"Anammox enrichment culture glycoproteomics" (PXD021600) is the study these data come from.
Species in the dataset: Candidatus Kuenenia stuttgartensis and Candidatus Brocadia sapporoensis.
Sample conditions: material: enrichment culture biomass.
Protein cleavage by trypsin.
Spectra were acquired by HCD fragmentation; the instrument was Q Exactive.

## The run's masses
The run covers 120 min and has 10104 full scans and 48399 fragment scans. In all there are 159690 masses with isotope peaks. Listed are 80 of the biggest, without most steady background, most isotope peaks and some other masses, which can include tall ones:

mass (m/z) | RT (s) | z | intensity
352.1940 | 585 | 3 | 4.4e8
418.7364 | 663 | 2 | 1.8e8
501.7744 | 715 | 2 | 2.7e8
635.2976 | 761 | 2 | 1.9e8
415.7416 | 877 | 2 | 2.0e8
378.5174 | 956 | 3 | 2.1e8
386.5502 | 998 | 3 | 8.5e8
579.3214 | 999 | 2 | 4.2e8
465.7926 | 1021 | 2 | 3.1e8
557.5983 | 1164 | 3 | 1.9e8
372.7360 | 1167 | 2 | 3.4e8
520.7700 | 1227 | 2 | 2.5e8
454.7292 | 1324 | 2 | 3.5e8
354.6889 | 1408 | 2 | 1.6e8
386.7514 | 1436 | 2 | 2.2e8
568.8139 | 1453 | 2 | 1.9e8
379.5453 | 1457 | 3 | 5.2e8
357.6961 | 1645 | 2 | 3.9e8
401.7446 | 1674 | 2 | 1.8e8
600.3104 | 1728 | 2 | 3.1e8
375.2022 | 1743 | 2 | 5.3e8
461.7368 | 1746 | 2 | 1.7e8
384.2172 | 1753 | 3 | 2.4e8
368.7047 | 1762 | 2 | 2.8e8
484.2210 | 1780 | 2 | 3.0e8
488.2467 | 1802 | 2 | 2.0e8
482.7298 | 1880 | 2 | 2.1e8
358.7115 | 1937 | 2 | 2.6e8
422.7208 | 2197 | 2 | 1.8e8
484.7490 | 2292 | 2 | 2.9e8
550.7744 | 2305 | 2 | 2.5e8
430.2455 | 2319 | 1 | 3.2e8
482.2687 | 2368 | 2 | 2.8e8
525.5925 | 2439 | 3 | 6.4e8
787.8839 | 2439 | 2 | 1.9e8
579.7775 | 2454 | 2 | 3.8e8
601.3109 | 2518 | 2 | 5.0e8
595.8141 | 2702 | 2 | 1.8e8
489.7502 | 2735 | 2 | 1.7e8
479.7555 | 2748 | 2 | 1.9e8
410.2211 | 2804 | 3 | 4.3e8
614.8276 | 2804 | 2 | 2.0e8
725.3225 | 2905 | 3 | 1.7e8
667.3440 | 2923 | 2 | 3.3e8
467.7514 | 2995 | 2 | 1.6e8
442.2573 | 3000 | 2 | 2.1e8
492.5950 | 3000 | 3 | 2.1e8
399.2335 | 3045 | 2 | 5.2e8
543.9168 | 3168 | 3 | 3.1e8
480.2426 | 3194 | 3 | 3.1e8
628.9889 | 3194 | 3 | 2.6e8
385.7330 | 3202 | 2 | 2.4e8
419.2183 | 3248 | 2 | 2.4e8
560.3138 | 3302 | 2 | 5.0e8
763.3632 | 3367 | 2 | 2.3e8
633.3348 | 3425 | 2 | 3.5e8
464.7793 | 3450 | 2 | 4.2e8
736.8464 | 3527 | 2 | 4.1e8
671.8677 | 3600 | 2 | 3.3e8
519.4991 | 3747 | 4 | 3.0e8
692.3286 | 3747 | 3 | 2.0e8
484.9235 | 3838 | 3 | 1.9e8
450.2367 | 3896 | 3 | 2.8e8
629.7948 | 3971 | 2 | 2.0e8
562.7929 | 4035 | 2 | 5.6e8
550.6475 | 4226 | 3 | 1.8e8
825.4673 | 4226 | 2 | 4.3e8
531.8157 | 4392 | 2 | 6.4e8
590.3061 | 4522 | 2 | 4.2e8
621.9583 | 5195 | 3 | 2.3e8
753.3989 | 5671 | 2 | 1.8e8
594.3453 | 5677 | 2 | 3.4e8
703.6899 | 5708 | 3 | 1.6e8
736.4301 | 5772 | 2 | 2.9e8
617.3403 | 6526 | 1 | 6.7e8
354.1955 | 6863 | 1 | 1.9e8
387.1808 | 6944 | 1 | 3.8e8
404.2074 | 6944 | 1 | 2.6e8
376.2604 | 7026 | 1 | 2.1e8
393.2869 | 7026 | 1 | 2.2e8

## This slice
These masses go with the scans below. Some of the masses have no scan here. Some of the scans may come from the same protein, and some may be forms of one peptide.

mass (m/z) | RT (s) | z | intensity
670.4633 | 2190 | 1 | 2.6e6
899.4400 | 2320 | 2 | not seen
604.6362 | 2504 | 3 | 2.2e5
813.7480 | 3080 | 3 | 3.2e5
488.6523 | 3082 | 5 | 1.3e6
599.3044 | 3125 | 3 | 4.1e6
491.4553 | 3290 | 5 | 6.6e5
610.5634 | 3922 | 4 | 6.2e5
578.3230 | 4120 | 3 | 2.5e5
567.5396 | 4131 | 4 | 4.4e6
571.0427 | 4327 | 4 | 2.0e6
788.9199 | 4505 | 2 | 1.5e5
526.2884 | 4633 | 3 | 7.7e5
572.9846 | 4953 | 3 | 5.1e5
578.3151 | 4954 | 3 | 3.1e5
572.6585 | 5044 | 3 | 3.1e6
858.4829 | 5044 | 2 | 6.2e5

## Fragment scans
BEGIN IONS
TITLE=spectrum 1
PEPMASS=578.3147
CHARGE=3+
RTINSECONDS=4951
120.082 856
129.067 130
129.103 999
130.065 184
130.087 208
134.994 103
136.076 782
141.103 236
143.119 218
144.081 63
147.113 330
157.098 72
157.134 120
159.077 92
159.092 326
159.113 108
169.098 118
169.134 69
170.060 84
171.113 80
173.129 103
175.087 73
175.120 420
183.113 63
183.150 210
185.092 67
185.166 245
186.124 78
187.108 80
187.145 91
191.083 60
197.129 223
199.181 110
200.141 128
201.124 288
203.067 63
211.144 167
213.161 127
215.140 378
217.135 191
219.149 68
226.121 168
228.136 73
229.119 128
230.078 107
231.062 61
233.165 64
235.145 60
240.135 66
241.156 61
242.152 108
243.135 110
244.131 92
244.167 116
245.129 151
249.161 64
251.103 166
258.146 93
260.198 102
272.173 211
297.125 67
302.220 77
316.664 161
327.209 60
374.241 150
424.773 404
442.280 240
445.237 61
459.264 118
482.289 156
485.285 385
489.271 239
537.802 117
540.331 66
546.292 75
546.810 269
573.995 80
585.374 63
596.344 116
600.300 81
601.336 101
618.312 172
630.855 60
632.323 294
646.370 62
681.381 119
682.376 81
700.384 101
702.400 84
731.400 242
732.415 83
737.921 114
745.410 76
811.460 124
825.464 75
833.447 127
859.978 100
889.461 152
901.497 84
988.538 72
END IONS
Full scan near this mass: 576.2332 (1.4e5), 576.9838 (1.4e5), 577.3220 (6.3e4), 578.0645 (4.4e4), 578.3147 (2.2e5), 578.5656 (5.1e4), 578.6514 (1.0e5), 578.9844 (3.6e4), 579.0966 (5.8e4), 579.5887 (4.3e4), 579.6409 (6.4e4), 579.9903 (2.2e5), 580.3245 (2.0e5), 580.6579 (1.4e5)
Interpretation: RLTNM[Oxidation]LSGILEN[Deamidated]NLK
How sure: probable
From: Conserved hypothetical (Monoheme) protein (c556, Q1PZD3, Kuenenia stuttgartiensis)
Fragment assignments: y1-H2O+ 129.103; b4+ 485.285; y1+ 147.113; b5+ 632.323; y6+ 731.400; y4+ 489.271; y1-NH3+ 130.087; y5+ 618.312; b5++ 316.664; b8+ 889.461; y3+ 374.241; y2+ 260.198; y8+ 901.497; y5-H2O+ 600.300; b3++ 186.124; b6+ 745.410; b8-CH4SO+ 825.464; y9+ 988.538; b8++ 445.237

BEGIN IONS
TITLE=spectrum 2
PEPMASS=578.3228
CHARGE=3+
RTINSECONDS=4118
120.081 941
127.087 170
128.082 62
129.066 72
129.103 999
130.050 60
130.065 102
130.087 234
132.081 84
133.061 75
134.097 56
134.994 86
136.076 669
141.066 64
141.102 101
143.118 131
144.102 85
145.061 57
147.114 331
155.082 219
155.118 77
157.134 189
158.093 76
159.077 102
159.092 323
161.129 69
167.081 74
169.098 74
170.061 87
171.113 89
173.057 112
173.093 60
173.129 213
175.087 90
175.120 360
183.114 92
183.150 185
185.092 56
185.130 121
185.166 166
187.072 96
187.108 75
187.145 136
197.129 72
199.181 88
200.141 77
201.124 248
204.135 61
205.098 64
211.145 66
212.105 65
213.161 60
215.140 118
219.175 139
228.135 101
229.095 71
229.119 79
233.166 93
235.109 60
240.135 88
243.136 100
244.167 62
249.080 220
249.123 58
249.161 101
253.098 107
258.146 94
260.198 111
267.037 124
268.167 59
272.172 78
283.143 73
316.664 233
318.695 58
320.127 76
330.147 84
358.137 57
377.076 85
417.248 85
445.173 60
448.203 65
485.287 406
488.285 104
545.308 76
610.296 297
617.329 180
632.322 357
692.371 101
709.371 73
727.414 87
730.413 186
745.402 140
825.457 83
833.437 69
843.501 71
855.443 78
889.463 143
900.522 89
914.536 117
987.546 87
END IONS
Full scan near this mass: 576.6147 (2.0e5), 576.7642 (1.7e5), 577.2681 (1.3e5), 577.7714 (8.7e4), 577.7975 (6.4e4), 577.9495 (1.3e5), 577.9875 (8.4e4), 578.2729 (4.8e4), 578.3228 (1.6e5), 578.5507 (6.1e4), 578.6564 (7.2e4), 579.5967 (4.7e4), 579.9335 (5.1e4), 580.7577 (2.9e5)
Interpretation: RLTNM[Oxidation]LSGILENNLK isolated at M+1
How sure: secure
From: Conserved hypothetical (Monoheme) protein (c556, Q1PZD3, Kuenenia stuttgartiensis)
Fragment assignments: y1-H2O+ 129.103; b4+ 485.287; b5+ 632.322; y1+ 147.114; y1-NH3+ 130.087; b5++ 316.664; y6+ 730.413; y5+ 617.329; b2-NH3++ 127.087; b8+ 889.463; b6+ 745.402; y2+ 260.198; y4+ 488.285; internal LSG 258.146; y8+ 900.522; internal LSG-H2O 240.135; y9+ 987.546; b8-CH4SO+ 825.457; y7+ 843.501; internal ENN 358.137

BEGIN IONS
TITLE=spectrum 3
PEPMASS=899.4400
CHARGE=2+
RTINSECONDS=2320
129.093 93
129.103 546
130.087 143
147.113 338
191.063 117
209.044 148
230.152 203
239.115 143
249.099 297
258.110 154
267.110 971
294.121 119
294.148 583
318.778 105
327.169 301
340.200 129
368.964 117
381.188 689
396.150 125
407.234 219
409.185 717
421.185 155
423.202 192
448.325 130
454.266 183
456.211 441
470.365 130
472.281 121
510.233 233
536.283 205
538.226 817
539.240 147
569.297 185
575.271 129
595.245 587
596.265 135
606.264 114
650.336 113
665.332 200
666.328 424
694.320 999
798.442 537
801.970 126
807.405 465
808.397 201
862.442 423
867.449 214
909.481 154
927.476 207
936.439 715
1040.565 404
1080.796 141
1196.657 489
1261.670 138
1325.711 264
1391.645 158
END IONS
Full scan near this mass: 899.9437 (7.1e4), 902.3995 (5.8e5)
Interpretation: AAEHEGVIEPTQELM[Oxidation]K
How sure: secure
From: Conserved hypothetical (Monoheme) protein (c556, Q1PZD3, Kuenenia stuttgartiensis)
Fragment assignments: b7+ 694.320; b5+ 538.226; b4+ 409.185; b9+ 936.439; a4+ 381.188; b6+ 595.245; y2+ 294.148; y1-H2O+ 129.103; y7-CH4SO+ 798.442; y11-CH4SO+ 1196.657; b8+ 807.405; internal EPTQ 456.211; y7+ 862.442; y9-CH4SO+ 1040.565; y1+ 147.113; internal PTQ 327.169; a5+ 510.233; y3+ 407.234; y8-CH4SO+ 927.476; y4+ 536.283; y2-CH4SO+ 230.152; internal HEGV 423.202; internal PTQEL 569.297; b13+ 1391.645; y1-NH3+ 130.087; internal EHE 396.150; y4-CH4SO+ 472.281

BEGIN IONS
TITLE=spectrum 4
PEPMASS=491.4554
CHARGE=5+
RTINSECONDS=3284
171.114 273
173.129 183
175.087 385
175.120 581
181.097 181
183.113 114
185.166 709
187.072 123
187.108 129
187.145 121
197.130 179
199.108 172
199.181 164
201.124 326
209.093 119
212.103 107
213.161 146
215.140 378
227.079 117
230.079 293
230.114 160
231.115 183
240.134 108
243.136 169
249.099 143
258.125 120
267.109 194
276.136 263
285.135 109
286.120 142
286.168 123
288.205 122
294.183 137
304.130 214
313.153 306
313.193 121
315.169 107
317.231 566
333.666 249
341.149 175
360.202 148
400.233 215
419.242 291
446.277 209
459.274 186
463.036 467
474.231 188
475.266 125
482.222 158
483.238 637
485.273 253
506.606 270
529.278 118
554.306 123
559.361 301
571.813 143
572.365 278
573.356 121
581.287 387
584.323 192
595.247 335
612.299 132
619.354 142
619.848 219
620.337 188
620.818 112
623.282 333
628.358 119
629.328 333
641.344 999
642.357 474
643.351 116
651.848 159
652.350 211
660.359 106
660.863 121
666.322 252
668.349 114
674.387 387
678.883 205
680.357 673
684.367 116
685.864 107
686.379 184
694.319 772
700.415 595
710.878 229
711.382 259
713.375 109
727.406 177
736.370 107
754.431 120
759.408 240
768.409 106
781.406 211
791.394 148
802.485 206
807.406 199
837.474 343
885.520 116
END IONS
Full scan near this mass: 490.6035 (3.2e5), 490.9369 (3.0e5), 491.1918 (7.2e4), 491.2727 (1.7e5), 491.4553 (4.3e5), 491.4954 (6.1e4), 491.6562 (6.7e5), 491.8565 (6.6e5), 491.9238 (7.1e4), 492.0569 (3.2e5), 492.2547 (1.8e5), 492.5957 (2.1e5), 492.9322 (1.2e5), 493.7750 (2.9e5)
Against scan 3, this peptide measures about 655.38 Da heavier. Recurring here: that scan's b6+, b7+ and b8+. Shifted by that mass: that scan's y1+ to 802.485 (y6+ here).
Interpretation: AAEHEGVIEPTQELM[Oxidation]KDIEK[Methyl]R
How sure: favoured
Alternatives: AAEHEGVIEPTQELM[Oxidation]KDIE[Methyl]KR (outside chance)
The peaks do not settle the modification site.
From: Conserved hypothetical (Monoheme) protein (c556, Q1PZD3, Kuenenia stuttgartiensis)
Fragment assignments for the leading candidate: b7+ 694.319; y1+ 175.120; y2+ 317.231; y5+ 674.387; b6+ 595.247; y4+ 559.361; y12+++ 506.606; y11++ isotope 711.382; a7+ 666.322; y12++ 759.408; y11++ 710.878; y10-NH3++ isotope 652.350; y3+ 446.277; y6+ 802.485; y11-CH4SO++ 678.883; b8+ 807.406; y15+++ 620.337; y12-CH4SO++ 727.406; y10-NH3++ 651.848; y7++ 475.266; y10++ isotope 660.863; y10-CH4SO++ 628.358; y7-CH4SO+ 885.520; y10++ 660.359

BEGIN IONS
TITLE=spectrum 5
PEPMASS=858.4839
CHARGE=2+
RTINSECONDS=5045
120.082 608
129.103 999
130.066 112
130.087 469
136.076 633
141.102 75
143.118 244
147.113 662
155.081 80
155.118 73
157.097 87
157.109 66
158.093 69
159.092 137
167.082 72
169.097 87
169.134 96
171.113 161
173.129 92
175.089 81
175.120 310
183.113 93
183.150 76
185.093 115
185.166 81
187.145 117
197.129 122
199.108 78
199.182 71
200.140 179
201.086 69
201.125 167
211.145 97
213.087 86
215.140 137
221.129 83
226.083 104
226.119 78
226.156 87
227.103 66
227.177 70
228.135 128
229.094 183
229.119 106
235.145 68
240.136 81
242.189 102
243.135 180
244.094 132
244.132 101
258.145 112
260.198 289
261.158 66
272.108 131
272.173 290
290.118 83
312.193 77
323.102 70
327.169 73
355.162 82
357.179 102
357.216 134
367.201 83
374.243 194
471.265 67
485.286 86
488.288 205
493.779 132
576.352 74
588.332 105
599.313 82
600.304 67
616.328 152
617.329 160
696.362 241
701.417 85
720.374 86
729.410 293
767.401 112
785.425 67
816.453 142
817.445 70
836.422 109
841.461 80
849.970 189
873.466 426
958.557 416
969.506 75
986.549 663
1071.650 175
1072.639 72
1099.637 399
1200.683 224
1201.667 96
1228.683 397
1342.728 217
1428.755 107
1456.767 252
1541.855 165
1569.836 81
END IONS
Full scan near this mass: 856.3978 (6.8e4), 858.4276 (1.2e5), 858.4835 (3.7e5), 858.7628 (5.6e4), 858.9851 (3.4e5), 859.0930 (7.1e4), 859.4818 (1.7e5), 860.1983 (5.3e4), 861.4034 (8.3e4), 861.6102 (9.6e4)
Compared with scan 1, this peptide measures about 16.97 Da lighter. Recurring here: scan 1's b4+, y1+, y2+ and y3+.
Interpretation: RLTNMLSGILENNLK
How sure: secure
From: Conserved hypothetical (Monoheme) protein (c556, Q1PZD3, Kuenenia stuttgartiensis)
Fragment assignments: y1-H2O+ 129.103; b9+ 986.549; y1+ 147.113; y1-NH3+ 130.087; b8+ 873.466; a9+ 958.557; b10+ 1099.637; b11+ 1228.683; b6+ 729.410; y2+ 260.198; b13+ 1456.767; a11+ 1200.683; b12+ 1342.728; y4+ 488.288; y3+ 374.243; prec-NH3++ 849.970; y14-H2O+ 1541.855; y5+ 617.329; b5+ 616.328; b7+ 816.453; y3-NH3+ 357.216; b9++ 493.779; internal LSG 258.145; y13-H2O+ 1428.755; a5+ 588.332; internal LEN 357.179; y2-H2O+ 242.189; b4+ 485.286; b13-NH3++ 720.374; a6+ 701.417; y5-H2O+ 599.313; internal LSG-H2O 240.136; b14+ 1569.836; b14++ 785.425; y5-NH3+ 600.304

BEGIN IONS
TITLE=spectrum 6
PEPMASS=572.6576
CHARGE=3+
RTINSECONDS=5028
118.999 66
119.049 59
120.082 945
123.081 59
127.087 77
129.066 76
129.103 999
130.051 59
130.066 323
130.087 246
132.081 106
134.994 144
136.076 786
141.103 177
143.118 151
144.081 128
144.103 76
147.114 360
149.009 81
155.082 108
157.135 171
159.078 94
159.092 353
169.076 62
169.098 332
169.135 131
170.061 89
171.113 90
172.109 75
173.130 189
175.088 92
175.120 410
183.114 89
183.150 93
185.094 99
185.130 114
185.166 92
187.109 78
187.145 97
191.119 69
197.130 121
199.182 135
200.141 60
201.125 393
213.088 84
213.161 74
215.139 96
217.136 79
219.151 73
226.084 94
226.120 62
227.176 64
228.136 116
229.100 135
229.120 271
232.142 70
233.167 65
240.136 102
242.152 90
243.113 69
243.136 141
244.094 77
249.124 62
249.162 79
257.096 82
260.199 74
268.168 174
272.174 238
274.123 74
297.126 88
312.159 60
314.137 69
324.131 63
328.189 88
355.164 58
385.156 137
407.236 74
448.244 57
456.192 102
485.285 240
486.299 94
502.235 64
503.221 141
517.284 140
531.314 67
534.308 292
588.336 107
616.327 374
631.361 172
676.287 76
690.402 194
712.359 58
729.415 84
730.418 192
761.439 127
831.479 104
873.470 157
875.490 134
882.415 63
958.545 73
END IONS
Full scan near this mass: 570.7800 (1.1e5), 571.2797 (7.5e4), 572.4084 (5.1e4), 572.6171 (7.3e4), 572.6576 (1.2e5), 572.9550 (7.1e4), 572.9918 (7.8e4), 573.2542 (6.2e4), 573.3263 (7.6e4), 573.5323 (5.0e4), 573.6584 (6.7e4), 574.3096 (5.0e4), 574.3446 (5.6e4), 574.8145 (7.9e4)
Same neutral mass as scan 5, at another charge and at about the same time. Shared peaks include that scan's b4+, b5+, b6+, b8+, y1+ and y2+.
Interpretation: RLTNMLSGILENNLK
How sure: probable
From: Conserved hypothetical (Monoheme) protein (c556, Q1PZD3, Kuenenia stuttgartiensis)
Fragment assignments: y1-H2O+ 129.103; b5+ 616.327; y1+ 147.114; y1-NH3+ 130.087; b4+ 485.285; y6+ 730.418; b8+ 873.470; a5+ 588.336; b6+ 729.415; b2-NH3++ 127.087; y2+ 260.199

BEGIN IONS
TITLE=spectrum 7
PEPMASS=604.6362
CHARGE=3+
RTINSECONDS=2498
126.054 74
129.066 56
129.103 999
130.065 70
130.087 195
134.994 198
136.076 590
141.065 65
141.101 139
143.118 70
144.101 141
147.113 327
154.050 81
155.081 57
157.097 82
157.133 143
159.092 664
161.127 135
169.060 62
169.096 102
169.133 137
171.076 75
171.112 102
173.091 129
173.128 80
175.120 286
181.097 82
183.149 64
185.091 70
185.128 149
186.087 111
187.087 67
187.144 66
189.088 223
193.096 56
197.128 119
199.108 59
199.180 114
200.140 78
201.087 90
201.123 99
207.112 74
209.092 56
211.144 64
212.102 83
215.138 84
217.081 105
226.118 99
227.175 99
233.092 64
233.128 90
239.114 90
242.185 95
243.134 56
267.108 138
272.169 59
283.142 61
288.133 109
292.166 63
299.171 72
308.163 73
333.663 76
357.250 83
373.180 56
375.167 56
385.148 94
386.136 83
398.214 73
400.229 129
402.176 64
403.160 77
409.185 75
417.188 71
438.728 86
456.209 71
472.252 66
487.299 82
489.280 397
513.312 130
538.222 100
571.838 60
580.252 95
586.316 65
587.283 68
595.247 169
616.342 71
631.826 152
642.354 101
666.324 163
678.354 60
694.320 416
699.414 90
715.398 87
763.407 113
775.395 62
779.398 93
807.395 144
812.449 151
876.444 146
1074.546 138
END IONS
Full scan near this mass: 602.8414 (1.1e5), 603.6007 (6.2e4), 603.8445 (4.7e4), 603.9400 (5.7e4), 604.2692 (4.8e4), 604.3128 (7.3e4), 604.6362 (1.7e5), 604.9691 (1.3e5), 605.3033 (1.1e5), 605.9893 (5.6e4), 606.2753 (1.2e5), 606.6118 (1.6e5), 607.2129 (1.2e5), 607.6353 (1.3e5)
Interpretation: AAEHEGVIEPTQE[Methyl]LM[Oxidation]K
How sure: outside chance
From: Conserved hypothetical (Monoheme) protein (c556, Q1PZD3, Kuenenia stuttgartiensis), if the peptide is right
Fragment assignments: y1-H2O+ 129.103; b7+ 694.320; y1+ 147.113; y1-NH3+ 130.087; b6+ 595.247; a7+ 666.324; y7-CH4SO+ 812.449; y7+ 876.444; b8+ 807.395; b5+ 538.222; y6+ 779.398; y6-CH4SO+ 715.398; y7++ 438.728; b4+ 409.185; y5+ 678.354

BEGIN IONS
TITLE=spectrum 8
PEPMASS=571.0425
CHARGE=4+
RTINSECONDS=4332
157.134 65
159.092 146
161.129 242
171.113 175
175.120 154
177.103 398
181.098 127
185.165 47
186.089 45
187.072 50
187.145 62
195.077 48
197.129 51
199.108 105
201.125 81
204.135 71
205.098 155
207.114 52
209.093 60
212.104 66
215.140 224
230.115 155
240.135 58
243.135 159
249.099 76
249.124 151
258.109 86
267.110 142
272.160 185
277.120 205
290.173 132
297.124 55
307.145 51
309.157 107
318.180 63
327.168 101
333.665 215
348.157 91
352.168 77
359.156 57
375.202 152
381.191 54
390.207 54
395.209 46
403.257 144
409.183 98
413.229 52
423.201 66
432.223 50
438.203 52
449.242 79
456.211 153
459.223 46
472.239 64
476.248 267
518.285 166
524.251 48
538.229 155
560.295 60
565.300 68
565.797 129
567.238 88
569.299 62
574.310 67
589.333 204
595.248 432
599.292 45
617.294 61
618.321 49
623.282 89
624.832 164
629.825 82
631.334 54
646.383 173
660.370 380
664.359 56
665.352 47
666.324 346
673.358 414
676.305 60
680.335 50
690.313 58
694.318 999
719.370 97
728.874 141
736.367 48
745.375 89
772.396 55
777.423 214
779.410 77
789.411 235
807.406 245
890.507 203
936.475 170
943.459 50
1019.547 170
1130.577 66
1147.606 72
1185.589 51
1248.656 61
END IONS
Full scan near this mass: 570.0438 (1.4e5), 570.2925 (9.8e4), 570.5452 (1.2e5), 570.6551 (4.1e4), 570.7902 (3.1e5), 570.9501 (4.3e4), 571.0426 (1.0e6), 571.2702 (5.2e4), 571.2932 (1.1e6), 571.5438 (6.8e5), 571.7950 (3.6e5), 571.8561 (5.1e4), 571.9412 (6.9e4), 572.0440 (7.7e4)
Compared with scan 3, this peptide measures about 483.28 Da heavier. The peaks in common include that scan's b4+, b5+, b6+, b7+ and b8+. Moved by the same mass: that scan's y2+ to 777.423 (y6+ here), y3+ to 890.507 (y7+ here), y4+ to 1019.547 (y8+ here).
Interpretation: AAEHEGVIEPTQELMKDIE[Methyl]K
How sure: favoured
Alternatives: AAEHEGVIEPTQELMKDIEK[Methyl] (outside chance)
The peaks do not settle the modification site.
From: Conserved hypothetical (Monoheme) protein (c556, Q1PZD3, Kuenenia stuttgartiensis)
Fragment assignments for the leading candidate: b7+ 694.318; b6+ 595.248; y11++ 673.358; a7+ 666.324; b8+ 807.406; y6+ 777.423; y7+ 890.507; y2-H2O+ 272.160; y5+ 646.383; y8+ 1019.547; y4+ 518.285; y10++ 624.832; b5+ 538.229; b4++ 205.098; internal EPTQ 456.211; y3+ 403.257; y12-H2O++ 728.874; y2+ 290.173; y9-NH3++ 565.797; internal PTQ-H2O 309.157; internal PTQ 327.168; b4+ 409.183; y11+++ 449.242; a8+ 779.410; y9+ 1147.606; y9-H2O++ 565.300; y9++ 574.310; y9-NH3+ 1130.577; internal HEGV 423.201; internal TQEL 472.239; internal PTQEL 569.299; y10+ 1248.656; b7-H2O+ 676.305; internal TQE 359.156; y11-H2O++ 664.359; a4+ 381.191

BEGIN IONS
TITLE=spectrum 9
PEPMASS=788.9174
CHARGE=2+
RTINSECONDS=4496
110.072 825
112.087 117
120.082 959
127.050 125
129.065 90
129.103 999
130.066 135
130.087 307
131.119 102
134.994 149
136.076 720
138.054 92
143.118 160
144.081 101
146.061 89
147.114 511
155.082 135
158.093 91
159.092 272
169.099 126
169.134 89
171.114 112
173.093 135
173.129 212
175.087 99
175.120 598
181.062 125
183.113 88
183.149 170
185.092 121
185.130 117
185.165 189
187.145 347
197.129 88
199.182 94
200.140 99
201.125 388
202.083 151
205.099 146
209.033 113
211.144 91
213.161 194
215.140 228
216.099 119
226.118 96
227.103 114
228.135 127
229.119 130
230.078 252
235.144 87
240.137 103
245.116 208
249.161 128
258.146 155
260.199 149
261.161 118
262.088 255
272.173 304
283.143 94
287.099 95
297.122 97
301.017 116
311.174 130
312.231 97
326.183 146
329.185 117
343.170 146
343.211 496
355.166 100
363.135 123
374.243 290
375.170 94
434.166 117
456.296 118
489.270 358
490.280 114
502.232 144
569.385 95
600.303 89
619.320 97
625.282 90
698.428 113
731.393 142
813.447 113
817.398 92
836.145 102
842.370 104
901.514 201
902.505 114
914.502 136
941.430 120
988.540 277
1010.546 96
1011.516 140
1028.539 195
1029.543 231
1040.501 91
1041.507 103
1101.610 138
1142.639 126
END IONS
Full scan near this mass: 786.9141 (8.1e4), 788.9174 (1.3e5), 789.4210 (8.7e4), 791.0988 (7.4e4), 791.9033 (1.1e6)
Against scan 1, the neutral mass is about 156.10 Da lighter. Recurring here: scan 1's y1+, y2+, y3+, y4+, y6+, y8+ and y9+. Moved by the same mass: that scan's b4+ to 329.185 (b3+ here).
Interpretation: LTNM[Oxidation]LSGILEN[Deamidated]NLK
How sure: probable
Alternatives: LTNM[Oxidation]LSGILENN[Deamidated]LK (outside chance)
The peaks do not settle the modification site.
From: Conserved hypothetical (Monoheme) protein (c556, Q1PZD3, Kuenenia stuttgartiensis)
Fragment assignments for the leading candidate: y1-H2O+ 129.103; y1+ 147.114; y4+ 489.270; a2+ 187.145; y1-NH3+ 130.087; y3+ 374.243; y9+ 988.540; b2+ 215.140; y8+ 901.514; y2+ 260.199; y6+ 731.393; y10+ 1101.610; b3-H2O+ 311.174; b3+ 329.185; y5-H2O+ 600.303; b2-H2O+ 197.129

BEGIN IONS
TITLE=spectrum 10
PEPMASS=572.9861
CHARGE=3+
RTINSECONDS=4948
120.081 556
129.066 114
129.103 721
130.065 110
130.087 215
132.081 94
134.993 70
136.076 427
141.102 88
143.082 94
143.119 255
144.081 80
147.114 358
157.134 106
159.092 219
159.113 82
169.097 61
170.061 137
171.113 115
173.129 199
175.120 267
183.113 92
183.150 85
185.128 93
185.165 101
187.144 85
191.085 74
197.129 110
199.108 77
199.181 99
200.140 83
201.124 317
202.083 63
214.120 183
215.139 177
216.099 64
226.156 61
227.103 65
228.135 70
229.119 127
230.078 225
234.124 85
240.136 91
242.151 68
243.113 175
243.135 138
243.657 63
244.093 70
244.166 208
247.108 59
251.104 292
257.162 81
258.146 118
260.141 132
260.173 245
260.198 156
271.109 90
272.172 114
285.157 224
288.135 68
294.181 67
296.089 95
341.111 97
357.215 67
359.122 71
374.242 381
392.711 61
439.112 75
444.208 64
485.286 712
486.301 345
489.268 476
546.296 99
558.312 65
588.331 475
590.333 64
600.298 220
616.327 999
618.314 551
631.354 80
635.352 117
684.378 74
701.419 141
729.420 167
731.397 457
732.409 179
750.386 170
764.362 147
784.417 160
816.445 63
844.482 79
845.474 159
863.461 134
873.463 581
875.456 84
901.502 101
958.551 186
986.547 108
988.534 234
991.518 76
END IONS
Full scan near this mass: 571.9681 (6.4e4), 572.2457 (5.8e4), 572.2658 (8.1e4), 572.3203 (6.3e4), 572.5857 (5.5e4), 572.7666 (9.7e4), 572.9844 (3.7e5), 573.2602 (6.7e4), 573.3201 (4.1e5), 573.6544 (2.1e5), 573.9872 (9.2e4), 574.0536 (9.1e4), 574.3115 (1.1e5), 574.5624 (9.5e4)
Compared with scan 5, the neutral mass is about 0.98 Da heavier. Shared peaks include scan 5's b4+, b5+, b7+, b8+, b9+, y1+, y2+ and y3+. Moved by the same mass: scan 5's y4+ to 489.268, y5+ to 618.314.
Interpretation: RLTNMLSGILEN[Deamidated]NLK
How sure: secure
From: Conserved hypothetical (Monoheme) protein (c556, Q1PZD3, Kuenenia stuttgartiensis)
Fragment assignments: b5+ 616.327; y1-H2O+ 129.103; b4+ 485.286; b8+ 873.463; y5+ 618.314; y4+ 489.268; a5+ 588.331; y6+ 731.397; y3+ 374.242; y1+ 147.114; y9+ 988.534; y5-H2O+ 600.298; y1-NH3+ 130.087; a9+ 958.551; a8+ 845.474; y2+ 260.198; internal LSG 258.146; b9+ 986.547; y8+ 901.502; internal EN[Deamidated]N-H2O 341.111; internal LSG-H2O 240.136; y7+ 844.482; internal EN[Deamidated]N 359.122; y3-NH3+ 357.215; b7+ 816.445

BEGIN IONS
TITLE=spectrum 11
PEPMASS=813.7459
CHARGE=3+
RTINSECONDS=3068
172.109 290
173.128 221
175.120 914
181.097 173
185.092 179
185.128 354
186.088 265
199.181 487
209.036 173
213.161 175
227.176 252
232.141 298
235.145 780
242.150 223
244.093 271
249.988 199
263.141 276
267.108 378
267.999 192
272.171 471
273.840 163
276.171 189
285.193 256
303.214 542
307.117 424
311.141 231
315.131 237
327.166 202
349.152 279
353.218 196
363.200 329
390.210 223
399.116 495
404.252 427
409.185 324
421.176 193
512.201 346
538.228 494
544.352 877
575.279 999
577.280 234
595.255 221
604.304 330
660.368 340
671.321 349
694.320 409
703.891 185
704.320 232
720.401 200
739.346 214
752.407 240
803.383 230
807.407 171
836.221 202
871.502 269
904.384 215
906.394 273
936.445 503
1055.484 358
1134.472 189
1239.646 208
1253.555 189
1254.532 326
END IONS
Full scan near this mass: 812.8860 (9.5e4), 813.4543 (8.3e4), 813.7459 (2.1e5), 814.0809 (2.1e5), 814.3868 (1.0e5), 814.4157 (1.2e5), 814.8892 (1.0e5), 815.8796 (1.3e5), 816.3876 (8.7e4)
Relative to scan 3, this peptide measures about 641.35 Da heavier. Recurring here: scan 3's b4+, b5+, b6+, b7+, b8+ and b9+.
Interpretation: AAEHEGVIEPTQELM[Oxidation]KDIEKR
How sure: probable
From: Conserved hypothetical (Monoheme) protein (c556, Q1PZD3, Kuenenia stuttgartiensis)
Fragment assignments: y1+ 175.120; y2+ 303.214; b9+ 936.445; b5+ 538.228; b7+ 694.320; y5+ 660.368; b4+ 409.185; y7-CH4SO+ 871.502; y12++ 752.407; b6+ 595.255; internal PTQ 327.166; y12-CH4SO++ 720.401; b8+ 807.407

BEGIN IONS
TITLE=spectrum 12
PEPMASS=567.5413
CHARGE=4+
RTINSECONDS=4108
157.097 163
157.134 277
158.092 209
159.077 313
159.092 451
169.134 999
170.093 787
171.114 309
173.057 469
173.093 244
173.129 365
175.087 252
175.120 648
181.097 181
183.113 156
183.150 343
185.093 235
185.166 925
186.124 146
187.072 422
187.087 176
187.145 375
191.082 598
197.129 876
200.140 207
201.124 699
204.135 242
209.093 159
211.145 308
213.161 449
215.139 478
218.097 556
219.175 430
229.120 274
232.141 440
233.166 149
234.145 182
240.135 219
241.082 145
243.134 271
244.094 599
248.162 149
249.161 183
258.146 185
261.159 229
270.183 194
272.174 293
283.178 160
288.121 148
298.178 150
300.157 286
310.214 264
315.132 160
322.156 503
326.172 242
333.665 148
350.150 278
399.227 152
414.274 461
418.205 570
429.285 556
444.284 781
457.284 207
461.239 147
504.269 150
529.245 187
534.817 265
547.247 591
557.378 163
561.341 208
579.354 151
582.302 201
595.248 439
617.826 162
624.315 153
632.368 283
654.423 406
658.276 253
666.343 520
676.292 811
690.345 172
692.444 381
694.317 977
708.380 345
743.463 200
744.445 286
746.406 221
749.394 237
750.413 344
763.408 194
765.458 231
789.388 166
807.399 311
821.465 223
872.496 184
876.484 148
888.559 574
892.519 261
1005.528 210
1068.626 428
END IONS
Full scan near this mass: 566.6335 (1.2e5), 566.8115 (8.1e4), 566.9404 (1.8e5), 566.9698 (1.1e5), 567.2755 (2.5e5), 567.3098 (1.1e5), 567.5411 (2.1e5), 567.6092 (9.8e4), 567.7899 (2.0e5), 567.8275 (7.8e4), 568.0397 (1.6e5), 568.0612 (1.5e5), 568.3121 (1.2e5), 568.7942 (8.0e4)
Compared with scan 11, this peptide measures about 172.08 Da lighter. Recurring here: that scan's b6+, b7+ and b8+.
Interpretation: AAEHEGVIEPTQELMKDIEK
How sure: probable
From: Conserved hypothetical (Monoheme) protein (c556, Q1PZD3, Kuenenia stuttgartiensis)
Fragment assignments: b7+ 694.317; b7-H2O+ 676.292; y11++ 666.343; b6+ 595.248; b8+ 807.399; y5+ 632.368; y8+ 1005.528; y6+ 763.408; y2-H2O+ 258.146; b8-H2O+ 789.388; y10++ 617.826; y4+ 504.269; y7+ 876.484
Likely also present: DGAALM[Oxidation]FPLGK (2+, m/z 568.30): b2+ 173.057; y2+ 204.135; b3+ 244.094; b4+ 315.132; y4+ 414.274; y5+ 561.341; y6+ 708.380; y7+ 821.465

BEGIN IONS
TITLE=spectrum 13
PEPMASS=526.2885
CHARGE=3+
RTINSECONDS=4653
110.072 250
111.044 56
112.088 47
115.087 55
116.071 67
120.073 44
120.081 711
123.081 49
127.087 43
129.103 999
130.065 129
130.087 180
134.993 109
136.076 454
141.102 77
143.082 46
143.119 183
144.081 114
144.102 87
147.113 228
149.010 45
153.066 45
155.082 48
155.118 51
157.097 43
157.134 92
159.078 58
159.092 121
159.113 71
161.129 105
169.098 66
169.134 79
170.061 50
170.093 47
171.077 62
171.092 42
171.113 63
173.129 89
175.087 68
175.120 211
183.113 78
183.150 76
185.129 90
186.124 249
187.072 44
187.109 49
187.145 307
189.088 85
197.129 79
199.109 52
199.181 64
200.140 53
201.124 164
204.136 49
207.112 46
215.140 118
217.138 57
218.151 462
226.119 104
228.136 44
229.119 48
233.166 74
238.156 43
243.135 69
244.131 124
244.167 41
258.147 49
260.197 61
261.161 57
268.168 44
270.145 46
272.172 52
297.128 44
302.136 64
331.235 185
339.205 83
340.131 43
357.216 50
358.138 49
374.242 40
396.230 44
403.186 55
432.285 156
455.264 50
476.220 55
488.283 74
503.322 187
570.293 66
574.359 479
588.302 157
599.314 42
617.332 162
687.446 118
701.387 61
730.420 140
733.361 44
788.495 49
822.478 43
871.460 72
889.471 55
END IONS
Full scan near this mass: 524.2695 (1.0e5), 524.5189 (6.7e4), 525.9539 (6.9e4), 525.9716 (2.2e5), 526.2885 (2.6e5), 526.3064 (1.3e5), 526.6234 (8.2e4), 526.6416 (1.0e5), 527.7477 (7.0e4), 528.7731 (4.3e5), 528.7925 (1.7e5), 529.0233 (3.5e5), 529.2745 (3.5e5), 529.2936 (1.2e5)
Interpretation: LTNM[Oxidation]LSGILENNLK isolated at M+1
How sure: probable
From: Conserved hypothetical (Monoheme) protein (c556, Q1PZD3, Kuenenia stuttgartiensis)
Fragment assignments: y1-H2O+ 129.103; a2+ 187.145; y1+ 147.113; y1-NH3+ 130.087; y5+ 617.332; y6+ 730.420; b2+ 215.140; b2-H2O+ 197.129; y4+ 488.283; y2+ 260.197; b4+ 476.220; y3-NH3+ 357.216; b7+ 733.361; y5-H2O+ 599.314; y3+ 374.242

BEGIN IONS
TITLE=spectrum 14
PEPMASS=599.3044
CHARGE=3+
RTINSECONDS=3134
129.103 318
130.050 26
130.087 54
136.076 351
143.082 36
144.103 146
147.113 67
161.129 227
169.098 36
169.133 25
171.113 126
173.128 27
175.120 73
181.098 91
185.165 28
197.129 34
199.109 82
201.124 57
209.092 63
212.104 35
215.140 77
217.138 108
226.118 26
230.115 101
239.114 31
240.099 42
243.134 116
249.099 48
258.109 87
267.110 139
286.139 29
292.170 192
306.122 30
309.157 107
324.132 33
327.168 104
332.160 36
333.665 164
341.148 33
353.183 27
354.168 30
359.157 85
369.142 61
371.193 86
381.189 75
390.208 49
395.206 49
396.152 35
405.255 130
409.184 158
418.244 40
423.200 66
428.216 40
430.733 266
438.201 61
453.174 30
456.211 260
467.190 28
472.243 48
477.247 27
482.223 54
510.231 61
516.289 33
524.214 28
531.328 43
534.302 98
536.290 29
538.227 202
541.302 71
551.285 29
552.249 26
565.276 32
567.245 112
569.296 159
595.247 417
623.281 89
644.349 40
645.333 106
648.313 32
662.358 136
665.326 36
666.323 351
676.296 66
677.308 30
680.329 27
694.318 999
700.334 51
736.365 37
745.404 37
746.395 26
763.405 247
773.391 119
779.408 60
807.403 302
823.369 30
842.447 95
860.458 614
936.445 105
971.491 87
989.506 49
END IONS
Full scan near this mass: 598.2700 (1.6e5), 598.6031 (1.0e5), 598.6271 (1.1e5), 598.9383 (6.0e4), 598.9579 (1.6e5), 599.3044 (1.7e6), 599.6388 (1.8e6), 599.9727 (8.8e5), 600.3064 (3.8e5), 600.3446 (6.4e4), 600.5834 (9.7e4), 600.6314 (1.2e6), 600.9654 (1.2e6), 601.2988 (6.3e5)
Interpretation: unassigned

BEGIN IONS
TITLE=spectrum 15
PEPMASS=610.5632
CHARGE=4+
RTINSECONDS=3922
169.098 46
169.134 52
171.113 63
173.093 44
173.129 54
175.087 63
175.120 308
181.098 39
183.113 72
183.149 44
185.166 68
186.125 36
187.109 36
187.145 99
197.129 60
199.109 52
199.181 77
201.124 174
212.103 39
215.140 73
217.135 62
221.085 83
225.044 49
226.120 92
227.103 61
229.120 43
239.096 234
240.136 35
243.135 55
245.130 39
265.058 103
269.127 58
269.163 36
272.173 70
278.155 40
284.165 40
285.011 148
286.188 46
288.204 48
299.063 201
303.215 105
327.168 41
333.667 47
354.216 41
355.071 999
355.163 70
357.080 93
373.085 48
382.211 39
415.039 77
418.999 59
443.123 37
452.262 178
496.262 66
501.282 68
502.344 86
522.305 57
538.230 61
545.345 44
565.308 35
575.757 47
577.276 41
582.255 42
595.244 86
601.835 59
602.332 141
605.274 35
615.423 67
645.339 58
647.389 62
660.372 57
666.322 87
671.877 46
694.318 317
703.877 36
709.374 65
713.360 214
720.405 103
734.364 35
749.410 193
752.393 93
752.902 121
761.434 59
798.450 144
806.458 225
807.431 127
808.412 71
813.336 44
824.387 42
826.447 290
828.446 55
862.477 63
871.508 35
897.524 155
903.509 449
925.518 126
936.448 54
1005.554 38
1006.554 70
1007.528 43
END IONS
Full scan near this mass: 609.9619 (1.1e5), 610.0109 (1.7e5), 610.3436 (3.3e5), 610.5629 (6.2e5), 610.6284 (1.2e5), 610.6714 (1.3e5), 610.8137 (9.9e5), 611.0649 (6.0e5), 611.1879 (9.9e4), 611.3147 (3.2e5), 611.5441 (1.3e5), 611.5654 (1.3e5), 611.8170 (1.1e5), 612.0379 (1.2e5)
The same neutral mass as scan 11, in a different charge state, but 14 min later. Recurring here: scan 11's b5+, b6+, b7+, b9+, y1+, y2+, y5+ and y12++.
Interpretation: AAEHEGVIEPTQELM[Oxidation]KDIEKR
How sure: probable
From: Conserved hypothetical (Monoheme) protein (c556, Q1PZD3, Kuenenia stuttgartiensis)
Fragment assignments: b7+ 694.318; y1+ 175.120; y2+ 303.215; y12-CH4SO++ 720.405; y12++ 752.393; a7+ 666.322; b6+ 595.244; y13-NH3++ 808.412; b5+ 538.230; y5+ 660.372; b9+ 936.448; y2-NH3+ 286.188; y11-CH4SO++ 671.877; y4+ 545.345; y17-NH3++ 1007.528; y11++ 703.877; y7-CH4SO+ 871.508

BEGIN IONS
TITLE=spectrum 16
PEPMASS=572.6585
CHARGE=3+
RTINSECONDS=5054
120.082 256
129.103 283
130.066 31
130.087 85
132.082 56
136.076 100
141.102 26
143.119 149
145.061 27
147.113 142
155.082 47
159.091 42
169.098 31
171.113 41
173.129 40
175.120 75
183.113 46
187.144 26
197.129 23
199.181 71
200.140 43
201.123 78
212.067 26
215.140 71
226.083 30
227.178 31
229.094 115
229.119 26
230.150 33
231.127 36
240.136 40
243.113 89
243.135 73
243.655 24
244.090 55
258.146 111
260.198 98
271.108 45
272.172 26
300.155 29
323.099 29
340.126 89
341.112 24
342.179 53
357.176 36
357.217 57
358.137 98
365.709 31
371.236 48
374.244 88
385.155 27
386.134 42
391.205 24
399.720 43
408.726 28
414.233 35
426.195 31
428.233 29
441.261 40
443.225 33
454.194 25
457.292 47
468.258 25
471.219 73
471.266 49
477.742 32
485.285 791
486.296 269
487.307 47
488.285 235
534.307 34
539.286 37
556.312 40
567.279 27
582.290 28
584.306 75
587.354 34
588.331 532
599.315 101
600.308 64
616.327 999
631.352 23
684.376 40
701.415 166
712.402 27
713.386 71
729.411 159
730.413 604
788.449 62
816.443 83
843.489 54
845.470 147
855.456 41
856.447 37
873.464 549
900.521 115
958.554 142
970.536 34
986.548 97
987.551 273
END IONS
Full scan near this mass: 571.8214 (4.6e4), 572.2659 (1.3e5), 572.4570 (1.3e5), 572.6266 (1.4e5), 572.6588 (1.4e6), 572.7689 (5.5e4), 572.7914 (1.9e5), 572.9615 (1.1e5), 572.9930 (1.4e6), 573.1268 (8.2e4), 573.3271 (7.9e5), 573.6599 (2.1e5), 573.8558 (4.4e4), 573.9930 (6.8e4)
The same neutral mass as scan 5, at another charge and at about the same time. The peaks in common include that scan's b6+, b7+, b8+, b9+, y1+, y2+, y3+ and y4+.
Interpretation: RLTNMLSGILENNLK
How sure: secure
From: Conserved hypothetical (Monoheme) protein (c556, Q1PZD3, Kuenenia stuttgartiensis)
Fragment assignments: b5+ 616.327; b4+ 485.285; y6+ 730.413; b8+ 873.464; a5+ 588.331; y1-H2O+ 129.103; y9+ 987.551; y4+ 488.285; a6+ 701.415; b6+ 729.411; internal GI-CO 143.119; a8+ 845.470; y1+ 147.113; a9+ 958.554; y8+ 900.521; internal NN 229.094; internal LSG 258.146; y5-H2O+ 599.315; internal ENN 358.137; y2+ 260.198; b9+ 986.548; internal ENN-H2O 340.126; y3+ 374.244; y1-NH3+ 130.087; b7+ 816.443; internal LS 201.123; internal LENN 471.219; internal LE 243.135; y6-NH3+ 713.386; internal IL-CO 199.181; internal LT 215.140; a7+ 788.449; y3-NH3+ 357.217; y7+ 843.489; internal NNL 342.179; a4+ 457.292; internal LS-H2O 183.113; b7-H2O++ 399.720; internal GI 171.113; b8-H2O+ 855.456; internal LS-CO 173.129; internal LSG-H2O 240.136; b8-NH3+ 856.447; internal LEN 357.176; internal IL 227.178; y6++ 365.709; b8-H2O++ 428.233; b5-NH3++ 300.155; b7++ 408.726; y6-H2O+ 712.402; internal SG 145.061; internal LT-CO 187.144; b4-NH3+ 468.258; internal LT-H2O 197.129

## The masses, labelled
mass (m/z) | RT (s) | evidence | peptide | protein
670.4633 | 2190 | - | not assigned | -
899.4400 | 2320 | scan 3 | AAEHEGVIEPTQELM[Oxidation]K | c556
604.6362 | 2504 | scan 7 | AAEHEGVIEPTQE[Methyl]LM[Oxidation]K (only a guess) | c556, if the peptide is right
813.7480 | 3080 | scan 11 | AAEHEGVIEPTQELM[Oxidation]KDIEKR | c556
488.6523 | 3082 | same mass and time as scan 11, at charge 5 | AAEHEGVIEPTQELM[Oxidation]KDIEKR | c556
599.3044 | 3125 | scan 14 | not assigned | -
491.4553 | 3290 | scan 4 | AAEHEGVIEPTQELM[Oxidation]KDIEK[Methyl]R (site uncertain) | c556
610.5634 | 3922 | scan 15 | AAEHEGVIEPTQELM[Oxidation]KDIEKR | c556
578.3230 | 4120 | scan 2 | RLTNM[Oxidation]LSGILENNLK isolated at M+1 | c556
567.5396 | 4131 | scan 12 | AAEHEGVIEPTQELMKDIEK | c556
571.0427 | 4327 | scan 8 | AAEHEGVIEPTQELMKDIE[Methyl]K (site uncertain) | c556
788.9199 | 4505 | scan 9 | LTNM[Oxidation]LSGILEN[Deamidated]NLK (site uncertain) | c556
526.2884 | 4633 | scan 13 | LTNM[Oxidation]LSGILENNLK isolated at M+1 | c556
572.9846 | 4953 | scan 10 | RLTNMLSGILEN[Deamidated]NLK | c556
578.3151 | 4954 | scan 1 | RLTNM[Oxidation]LSGILEN[Deamidated]NLK | c556
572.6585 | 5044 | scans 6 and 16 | RLTNMLSGILENNLK | c556
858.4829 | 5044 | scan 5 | RLTNMLSGILENNLK | c556

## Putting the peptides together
- Scans 1, 2, 3, 4, 5, 6, 8, 9, 10, 11, 12, 13, 15 and 16: 5 peptides of Conserved hypothetical (Monoheme) protein (c556, Q1PZD3, Kuenenia stuttgartiensis). These scans cover residues 37-71 of its 182 residues. Scan 7 may belong here too.